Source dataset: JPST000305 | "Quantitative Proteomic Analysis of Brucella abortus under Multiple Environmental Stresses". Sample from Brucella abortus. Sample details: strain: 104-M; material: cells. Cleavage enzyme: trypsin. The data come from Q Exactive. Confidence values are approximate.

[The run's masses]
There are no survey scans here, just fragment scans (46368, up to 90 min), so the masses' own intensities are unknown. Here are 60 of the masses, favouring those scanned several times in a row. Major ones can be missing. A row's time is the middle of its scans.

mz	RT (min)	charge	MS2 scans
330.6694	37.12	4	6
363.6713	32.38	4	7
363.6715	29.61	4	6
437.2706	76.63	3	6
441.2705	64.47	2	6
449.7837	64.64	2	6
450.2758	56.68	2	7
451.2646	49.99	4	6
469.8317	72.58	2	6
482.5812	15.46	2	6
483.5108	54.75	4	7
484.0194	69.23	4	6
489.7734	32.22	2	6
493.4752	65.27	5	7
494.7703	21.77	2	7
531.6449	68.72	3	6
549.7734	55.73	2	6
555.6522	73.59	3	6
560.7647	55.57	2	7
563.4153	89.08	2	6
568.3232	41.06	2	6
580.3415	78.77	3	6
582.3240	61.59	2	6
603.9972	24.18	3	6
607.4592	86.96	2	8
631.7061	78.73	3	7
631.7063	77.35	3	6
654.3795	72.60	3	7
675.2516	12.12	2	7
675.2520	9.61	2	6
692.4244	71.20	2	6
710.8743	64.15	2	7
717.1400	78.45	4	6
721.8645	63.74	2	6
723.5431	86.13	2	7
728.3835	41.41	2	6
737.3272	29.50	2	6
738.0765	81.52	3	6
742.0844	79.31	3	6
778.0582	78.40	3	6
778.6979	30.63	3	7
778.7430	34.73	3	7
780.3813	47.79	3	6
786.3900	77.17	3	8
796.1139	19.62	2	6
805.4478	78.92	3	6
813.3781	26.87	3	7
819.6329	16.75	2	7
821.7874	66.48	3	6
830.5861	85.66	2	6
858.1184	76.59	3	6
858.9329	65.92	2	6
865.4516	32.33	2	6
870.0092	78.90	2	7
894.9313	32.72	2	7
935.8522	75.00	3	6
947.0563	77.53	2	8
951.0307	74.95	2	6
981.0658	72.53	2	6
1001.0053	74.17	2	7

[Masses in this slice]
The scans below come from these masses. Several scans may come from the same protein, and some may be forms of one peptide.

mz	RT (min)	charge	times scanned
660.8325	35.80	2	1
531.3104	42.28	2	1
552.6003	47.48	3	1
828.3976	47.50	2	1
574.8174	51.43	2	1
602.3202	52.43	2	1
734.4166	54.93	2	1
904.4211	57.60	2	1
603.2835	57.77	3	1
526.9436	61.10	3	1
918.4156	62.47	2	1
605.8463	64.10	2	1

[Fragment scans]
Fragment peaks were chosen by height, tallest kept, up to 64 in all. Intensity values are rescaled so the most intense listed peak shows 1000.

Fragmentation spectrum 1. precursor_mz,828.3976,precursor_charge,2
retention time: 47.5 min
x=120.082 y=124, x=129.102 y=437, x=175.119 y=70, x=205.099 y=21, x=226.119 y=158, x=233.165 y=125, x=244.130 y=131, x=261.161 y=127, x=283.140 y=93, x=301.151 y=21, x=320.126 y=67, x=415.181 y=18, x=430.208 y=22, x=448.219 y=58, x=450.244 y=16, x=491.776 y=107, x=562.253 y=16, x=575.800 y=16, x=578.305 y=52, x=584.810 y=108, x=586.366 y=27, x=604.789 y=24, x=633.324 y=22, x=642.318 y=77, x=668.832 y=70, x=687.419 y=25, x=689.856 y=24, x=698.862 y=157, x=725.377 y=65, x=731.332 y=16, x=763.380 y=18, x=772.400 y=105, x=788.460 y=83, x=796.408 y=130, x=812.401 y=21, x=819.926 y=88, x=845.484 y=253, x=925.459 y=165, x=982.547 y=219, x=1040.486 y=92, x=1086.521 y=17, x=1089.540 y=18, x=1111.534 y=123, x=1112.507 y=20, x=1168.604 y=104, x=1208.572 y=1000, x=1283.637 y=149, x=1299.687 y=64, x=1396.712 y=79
Proposed peptide: FGDKPADEAFGAFQR
Confidence: 99%
Not ruled out: none close
Annotated peaks: 120.082 -> imm(F), 175.119 -> y1, 205.099 -> b2, 244.130 -> internal-DK, 301.151 -> internal-GDK, 320.126 -> b3, 430.208 -> b4-18, 448.219 -> b4, 450.244 -> y3, 578.305 -> y5, 604.789 -> y11^2+, 668.832 -> y12^2+, 725.377 -> y6, 731.332 -> b7, 796.408 -> y7, 925.459 -> y8, 1040.486 -> y9, 1111.534 -> y10, 1208.572 -> y11
Likely also present: IFIDGEHGTTGLQIR (2+, m/z 828.94): 261.161 -> b2, 586.366 -> y5, 687.419 -> y6, 788.460 -> y7, 812.401 -> b7, 845.484 -> y8, 982.547 -> y9, 1168.604 -> y11, 1283.637 -> y12, 1396.712 -> y13

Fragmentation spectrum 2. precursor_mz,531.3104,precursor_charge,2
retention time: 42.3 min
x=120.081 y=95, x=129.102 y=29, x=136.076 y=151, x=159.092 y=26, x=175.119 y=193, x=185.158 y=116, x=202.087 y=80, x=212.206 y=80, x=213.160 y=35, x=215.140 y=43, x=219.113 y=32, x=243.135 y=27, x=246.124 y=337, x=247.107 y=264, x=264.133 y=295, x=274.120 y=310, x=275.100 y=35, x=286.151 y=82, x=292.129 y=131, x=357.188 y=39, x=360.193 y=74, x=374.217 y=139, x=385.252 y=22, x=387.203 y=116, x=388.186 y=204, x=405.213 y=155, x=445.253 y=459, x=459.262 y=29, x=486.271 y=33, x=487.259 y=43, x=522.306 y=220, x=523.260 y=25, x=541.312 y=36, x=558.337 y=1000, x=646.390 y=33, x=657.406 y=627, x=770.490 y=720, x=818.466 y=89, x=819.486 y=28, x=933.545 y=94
Proposed peptide: QYLVLAAQR
Confidence: 99%
Not ruled out: none close
Annotated peaks: 136.076 -> imm(Y), 175.119 -> y1, 213.160 -> internal-LV, 264.133 -> a2, 274.120 -> b2-18, 275.100 -> b2-17, 286.151 -> y2-17, 292.129 -> b2, 357.188 -> y3-17, 374.217 -> y3, 387.203 -> b3-18, 388.186 -> b3-17, 405.213 -> b3, 445.253 -> y4, 486.271 -> b4-18, 487.259 -> b4-17, 522.306 -> prec-18^2+, 541.312 -> y5-17, 558.337 -> y5, 657.406 -> y6, 770.490 -> y7, 933.545 -> y8

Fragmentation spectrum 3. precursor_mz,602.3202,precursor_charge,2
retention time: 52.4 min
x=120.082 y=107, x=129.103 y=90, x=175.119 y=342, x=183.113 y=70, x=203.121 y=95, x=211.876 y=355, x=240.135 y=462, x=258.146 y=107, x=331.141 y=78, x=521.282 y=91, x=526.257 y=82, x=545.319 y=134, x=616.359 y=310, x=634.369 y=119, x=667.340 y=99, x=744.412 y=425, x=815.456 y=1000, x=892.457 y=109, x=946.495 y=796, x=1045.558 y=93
Proposed peptide: GTVMAQAWLAR
Confidence: 99%
Not ruled out: none close
Annotated peaks: 175.119 -> y1, 240.135 -> b3-18, 258.146 -> b3, 331.141 -> internal-MAQ, 545.319 -> y4, 616.359 -> y5, 744.412 -> y6, 815.456 -> y7, 946.495 -> y8, 1045.558 -> y9

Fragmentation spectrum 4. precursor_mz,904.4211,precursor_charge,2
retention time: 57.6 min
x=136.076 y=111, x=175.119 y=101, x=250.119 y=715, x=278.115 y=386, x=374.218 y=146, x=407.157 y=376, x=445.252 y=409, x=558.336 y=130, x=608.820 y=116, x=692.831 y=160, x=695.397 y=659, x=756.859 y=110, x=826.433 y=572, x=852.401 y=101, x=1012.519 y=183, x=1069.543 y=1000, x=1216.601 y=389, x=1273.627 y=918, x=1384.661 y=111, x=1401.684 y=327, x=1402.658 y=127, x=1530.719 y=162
Proposed peptide: NYEQGFGWMHLAAQR
Confidence: 99%
Not ruled out: none close
Annotated peaks: 136.076 -> imm(Y), 175.119 -> y1, 250.119 -> a2, 278.115 -> b2, 374.218 -> y3, 407.157 -> b3, 445.252 -> y4, 558.336 -> y5, 692.831 -> y12-17^2+, 695.397 -> y6, 756.859 -> y13-18^2+, 826.433 -> y7, 1012.519 -> y8, 1069.543 -> y9, 1216.601 -> y10, 1273.627 -> y11, 1384.661 -> y12-17, 1401.684 -> y12, 1530.719 -> y13

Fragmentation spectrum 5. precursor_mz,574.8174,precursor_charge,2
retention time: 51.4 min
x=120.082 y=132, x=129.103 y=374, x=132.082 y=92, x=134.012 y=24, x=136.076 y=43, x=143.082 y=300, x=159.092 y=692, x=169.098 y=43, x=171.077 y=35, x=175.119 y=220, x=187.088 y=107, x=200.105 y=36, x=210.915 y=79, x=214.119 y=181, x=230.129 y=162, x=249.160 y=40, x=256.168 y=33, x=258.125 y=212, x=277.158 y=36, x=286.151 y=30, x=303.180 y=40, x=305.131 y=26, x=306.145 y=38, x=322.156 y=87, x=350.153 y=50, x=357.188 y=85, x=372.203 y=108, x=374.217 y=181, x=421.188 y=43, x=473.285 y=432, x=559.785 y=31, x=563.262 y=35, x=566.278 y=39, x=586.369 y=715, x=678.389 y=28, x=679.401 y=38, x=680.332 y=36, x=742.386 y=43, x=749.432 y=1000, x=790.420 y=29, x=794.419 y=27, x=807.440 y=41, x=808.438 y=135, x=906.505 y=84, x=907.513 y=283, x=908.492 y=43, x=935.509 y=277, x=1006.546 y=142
Proposed peptide: AAAWYIVAQR
Confidence: 99%
Not ruled out: none close
Annotated peaks: 136.076 -> imm(Y), 143.082 -> b2, 159.092 -> imm(W), 175.119 -> y1, 200.105 -> internal-AQ, 214.119 -> b3, 230.129 -> internal-AW-28, 249.160 -> internal-YI-28, 258.125 -> internal-AW, 277.158 -> internal-YI, 286.151 -> y2-17, 303.180 -> y2, 322.156 -> internal-WY-28, 350.153 -> internal-WY, 357.188 -> y3-17, 374.217 -> y3, 421.188 -> internal-AWY, 473.285 -> y4, 563.262 -> b5, 586.369 -> y5, 749.432 -> y6, 935.509 -> y7, 1006.546 -> y8

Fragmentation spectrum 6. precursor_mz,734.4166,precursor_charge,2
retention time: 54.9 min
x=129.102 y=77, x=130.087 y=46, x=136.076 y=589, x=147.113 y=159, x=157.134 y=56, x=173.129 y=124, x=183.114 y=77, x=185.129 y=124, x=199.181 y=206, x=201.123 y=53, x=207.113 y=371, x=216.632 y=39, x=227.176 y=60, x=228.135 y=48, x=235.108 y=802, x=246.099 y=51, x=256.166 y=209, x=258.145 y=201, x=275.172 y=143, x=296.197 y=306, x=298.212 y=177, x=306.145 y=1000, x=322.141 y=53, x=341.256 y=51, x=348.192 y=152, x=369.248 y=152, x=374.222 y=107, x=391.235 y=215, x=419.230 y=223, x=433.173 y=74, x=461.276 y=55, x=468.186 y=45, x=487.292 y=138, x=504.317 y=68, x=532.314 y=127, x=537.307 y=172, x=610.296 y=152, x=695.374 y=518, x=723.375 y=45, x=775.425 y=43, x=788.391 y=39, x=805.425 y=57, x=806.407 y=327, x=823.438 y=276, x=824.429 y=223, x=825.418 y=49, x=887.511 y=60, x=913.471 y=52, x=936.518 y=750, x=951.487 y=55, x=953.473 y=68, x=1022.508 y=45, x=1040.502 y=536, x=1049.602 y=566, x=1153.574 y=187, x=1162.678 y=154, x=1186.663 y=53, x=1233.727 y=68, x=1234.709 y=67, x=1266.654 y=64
Proposed peptide: YAALLLQGTYVQK
Confidence: 99%
Not ruled out: none close
Annotated peaks: 129.102 -> y1-18, 130.087 -> y1-17, 136.076 -> imm(Y), 147.113 -> y1, 157.134 -> internal-AL-28, 185.129 -> internal-AL, 199.181 -> internal-LL-28, 207.113 -> a2, 227.176 -> internal-LL, 228.135 -> internal-VQ, 235.108 -> b2, 256.166 -> internal-AAL, 258.145 -> y2-17, 275.172 -> y2, 298.212 -> internal-ALL, 306.145 -> b3, 322.141 -> internal-GTY, 348.192 -> y6^2+, 369.248 -> internal-AALL, 391.235 -> a4, 419.230 -> b4, 504.317 -> a5, 532.314 -> b5, 537.307 -> y4, 695.374 -> y6, 805.425 -> y7-18, 806.407 -> y7-17, 823.438 -> y7, 936.518 -> y8, 1049.602 -> y9, 1162.678 -> y10, 1233.727 -> y11

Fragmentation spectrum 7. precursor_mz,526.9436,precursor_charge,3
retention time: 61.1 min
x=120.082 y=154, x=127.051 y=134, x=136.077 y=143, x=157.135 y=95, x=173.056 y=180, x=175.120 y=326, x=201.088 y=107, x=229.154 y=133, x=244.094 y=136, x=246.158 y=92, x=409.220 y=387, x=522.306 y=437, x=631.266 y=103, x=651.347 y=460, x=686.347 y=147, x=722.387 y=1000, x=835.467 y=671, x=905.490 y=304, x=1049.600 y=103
Proposed peptide: GDAASQTLIAEIYAR
Confidence: 99%
Not ruled out: none close
Annotated peaks: 136.077 -> imm(Y), 173.056 -> b2, 175.120 -> y1, 201.088 -> internal-AE, 244.094 -> b3, 246.158 -> y2, 409.220 -> y3, 522.306 -> y4, 631.266 -> b7, 651.347 -> y5, 722.387 -> y6, 835.467 -> y7, 1049.600 -> y9

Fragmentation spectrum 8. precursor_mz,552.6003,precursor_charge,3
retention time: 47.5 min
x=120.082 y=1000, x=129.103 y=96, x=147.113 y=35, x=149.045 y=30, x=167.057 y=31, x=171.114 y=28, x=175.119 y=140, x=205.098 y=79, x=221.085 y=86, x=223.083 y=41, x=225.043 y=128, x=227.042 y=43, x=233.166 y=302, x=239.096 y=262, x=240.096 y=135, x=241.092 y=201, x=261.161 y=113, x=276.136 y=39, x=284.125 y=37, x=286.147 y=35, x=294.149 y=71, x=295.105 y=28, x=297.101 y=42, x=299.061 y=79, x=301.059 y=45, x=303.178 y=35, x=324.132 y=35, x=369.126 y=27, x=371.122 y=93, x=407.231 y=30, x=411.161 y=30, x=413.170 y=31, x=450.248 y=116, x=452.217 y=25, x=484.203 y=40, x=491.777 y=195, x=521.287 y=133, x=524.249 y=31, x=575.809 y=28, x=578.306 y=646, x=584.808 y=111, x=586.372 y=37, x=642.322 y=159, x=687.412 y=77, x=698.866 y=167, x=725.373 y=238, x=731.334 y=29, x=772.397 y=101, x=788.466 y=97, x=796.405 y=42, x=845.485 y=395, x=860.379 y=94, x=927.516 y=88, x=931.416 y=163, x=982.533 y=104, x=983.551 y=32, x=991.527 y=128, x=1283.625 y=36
The same neutral mass as scan 1, at another charge and at about the same time. Recurring here: that scan's b2, b7, y1, y3, y5, y6 and y7.
Proposed peptide: FGDKPADEAFGAFQR
Confidence: 99%
Not ruled out: none close
Annotated peaks: 120.082 -> imm(F), 175.119 -> y1, 205.098 -> b2, 276.136 -> internal-FQ, 284.125 -> internal-PAD, 286.147 -> y2-17, 303.178 -> y2, 413.170 -> internal-PADE, 450.248 -> y3, 484.203 -> internal-PADEA, 521.287 -> y4, 578.306 -> y5, 725.373 -> y6, 731.334 -> b7, 796.405 -> y7, 860.379 -> b8, 931.416 -> b9
Likely also present: IFIDGEHGTTGLQIR (3+, m/z 552.96): 261.161 -> b2, 586.372 -> y5, 687.412 -> y6, 788.466 -> y7, 845.485 -> y8

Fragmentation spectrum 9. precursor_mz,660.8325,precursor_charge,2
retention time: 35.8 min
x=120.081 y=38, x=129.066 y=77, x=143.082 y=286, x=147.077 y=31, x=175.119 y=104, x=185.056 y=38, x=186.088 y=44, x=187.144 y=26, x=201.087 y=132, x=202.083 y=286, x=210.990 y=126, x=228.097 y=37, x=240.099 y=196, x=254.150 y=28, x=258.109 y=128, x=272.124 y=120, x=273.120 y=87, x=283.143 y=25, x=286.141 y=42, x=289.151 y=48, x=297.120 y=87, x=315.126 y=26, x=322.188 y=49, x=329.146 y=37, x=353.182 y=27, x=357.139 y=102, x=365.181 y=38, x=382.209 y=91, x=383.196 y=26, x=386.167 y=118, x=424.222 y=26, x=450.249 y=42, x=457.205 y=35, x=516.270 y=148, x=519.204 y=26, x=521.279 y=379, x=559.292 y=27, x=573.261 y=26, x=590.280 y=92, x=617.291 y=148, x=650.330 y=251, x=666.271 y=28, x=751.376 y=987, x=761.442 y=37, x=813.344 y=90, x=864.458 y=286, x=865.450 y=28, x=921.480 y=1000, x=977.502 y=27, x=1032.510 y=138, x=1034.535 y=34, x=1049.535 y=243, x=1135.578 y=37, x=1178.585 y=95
Proposed peptide: AAEQGITEAQFR
Confidence: 99%
Not ruled out: none close
Annotated peaks: 120.081 -> imm(F), 143.082 -> b2, 175.119 -> y1, 186.088 -> internal-QG, 201.087 -> internal-AE, 240.099 -> internal-EQ-18, 258.109 -> internal-EQ, 272.124 -> b3, 322.188 -> y2, 329.146 -> internal-AEQ, 386.167 -> internal-AEQG, 424.222 -> y7-17^2+, 450.249 -> y3, 457.205 -> b5, 516.270 -> y9-18^2+, 521.279 -> y4, 650.330 -> y5, 751.376 -> y6, 864.458 -> y7, 921.480 -> y8, 1032.510 -> y9-17, 1049.535 -> y9, 1178.585 -> y10

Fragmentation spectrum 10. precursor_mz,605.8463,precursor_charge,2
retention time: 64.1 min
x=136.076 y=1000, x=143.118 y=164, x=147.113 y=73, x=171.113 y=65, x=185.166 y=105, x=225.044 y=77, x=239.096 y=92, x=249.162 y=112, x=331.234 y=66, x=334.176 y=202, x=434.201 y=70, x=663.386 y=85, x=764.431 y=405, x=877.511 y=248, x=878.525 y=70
Proposed peptide: GLYLTAFNLAK
Confidence: 99%
Not ruled out: none close
Annotated peaks: 136.076 -> imm(Y), 143.118 -> a2, 147.113 -> y1, 171.113 -> b2, 331.234 -> y3, 334.176 -> b3, 434.201 -> internal-TAFN, 663.386 -> y6, 764.431 -> y7, 877.511 -> y8

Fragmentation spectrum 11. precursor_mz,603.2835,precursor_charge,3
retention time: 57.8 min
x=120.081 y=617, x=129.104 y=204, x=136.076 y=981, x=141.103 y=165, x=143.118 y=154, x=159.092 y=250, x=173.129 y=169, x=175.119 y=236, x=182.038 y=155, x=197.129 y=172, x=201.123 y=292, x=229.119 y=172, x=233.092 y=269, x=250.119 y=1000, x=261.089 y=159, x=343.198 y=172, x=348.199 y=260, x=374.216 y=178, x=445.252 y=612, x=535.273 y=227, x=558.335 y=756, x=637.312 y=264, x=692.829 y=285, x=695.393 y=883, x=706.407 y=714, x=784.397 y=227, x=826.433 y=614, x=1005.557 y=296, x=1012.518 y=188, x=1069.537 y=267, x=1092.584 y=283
The same neutral mass as scan 4, at another charge and at about the same time. The peaks in common include that scan's y1, y3, y4, y5, y6, y7, y8 and y9.
Proposed peptide: NYEQGFGWMHLAAQR
Confidence: 99%
Not ruled out: none close
Annotated peaks: 120.081 -> imm(F), 136.076 -> imm(Y), 159.092 -> imm(W), 175.119 -> y1, 250.119 -> a2, 261.089 -> b2-17, 348.199 -> y6^2+, 374.216 -> y3, 445.252 -> y4, 535.273 -> y9^2+, 558.335 -> y5, 637.312 -> y11^2+, 692.829 -> y12-17^2+, 695.393 -> y6, 826.433 -> y7, 1012.518 -> y8, 1069.537 -> y9

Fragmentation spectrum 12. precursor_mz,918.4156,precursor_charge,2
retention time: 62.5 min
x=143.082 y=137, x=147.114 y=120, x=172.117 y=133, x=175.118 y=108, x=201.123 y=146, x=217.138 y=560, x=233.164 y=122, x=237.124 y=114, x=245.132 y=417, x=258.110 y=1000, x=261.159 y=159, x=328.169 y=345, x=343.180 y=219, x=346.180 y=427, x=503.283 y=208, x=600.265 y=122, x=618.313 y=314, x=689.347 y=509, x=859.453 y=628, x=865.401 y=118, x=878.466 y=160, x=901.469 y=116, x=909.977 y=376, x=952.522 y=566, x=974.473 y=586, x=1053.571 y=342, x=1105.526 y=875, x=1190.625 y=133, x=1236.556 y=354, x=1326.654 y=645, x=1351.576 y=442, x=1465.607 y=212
Proposed peptide: AADLNDMMDGLADDQIK
Confidence: 99%
Not ruled out: none close
Annotated peaks: 143.082 -> b2, 147.114 -> y1, 258.110 -> b3, 503.283 -> y4, 600.265 -> b6, 618.313 -> y5, 689.347 -> y6, 859.453 -> y8, 974.473 -> y9, 1105.526 -> y10, 1236.556 -> y11, 1351.576 -> y12, 1465.607 -> y13

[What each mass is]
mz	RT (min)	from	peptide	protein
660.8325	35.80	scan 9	AAEQGITEAQFR	Sel1 repeat family protein (Q57BH2)
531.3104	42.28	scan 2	QYLVLAAQR	Sel1 repeat family protein (Q57BH2)
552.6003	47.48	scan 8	FGDKPADEAFGAFQR	Sel1 repeat family protein (Q57BH2)
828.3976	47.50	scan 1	FGDKPADEAFGAFQR	Sel1 repeat family protein (Q57BH2)
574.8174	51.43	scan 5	AAAWYIVAQR	Sel1 repeat family protein (Q57BH2)
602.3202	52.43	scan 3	GTVMAQAWLAR	Sel1 repeat family protein (Q57BH2)
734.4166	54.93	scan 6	YAALLLQGTYVQK	Sel1 repeat family protein (Q57BH2)
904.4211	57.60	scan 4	NYEQGFGWMHLAAQR	Sel1 repeat family protein (Q57BH2)
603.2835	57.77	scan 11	NYEQGFGWMHLAAQR	Sel1 repeat family protein (Q57BH2)
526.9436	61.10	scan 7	GDAASQTLIAEIYAR	Sel1 repeat family protein (Q57BH2)
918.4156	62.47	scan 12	AADLNDMMDGLADDQIK	Sel1 repeat family protein (Q57BH2)
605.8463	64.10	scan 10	GLYLTAFNLAK	Sel1 repeat family protein (Q57BH2)

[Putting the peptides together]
- Scans 1, 2, 3, 4, 5, 6, 7, 8, 9, 10, 11 and 12: 10 peptides of Sel1 repeat family protein (BruAb1_1693, Q57BH2). These scans cover residues 83-108, 114-128, 146-170, 250-258, 280-305, 320-329 and 334-350 of its 362 residues.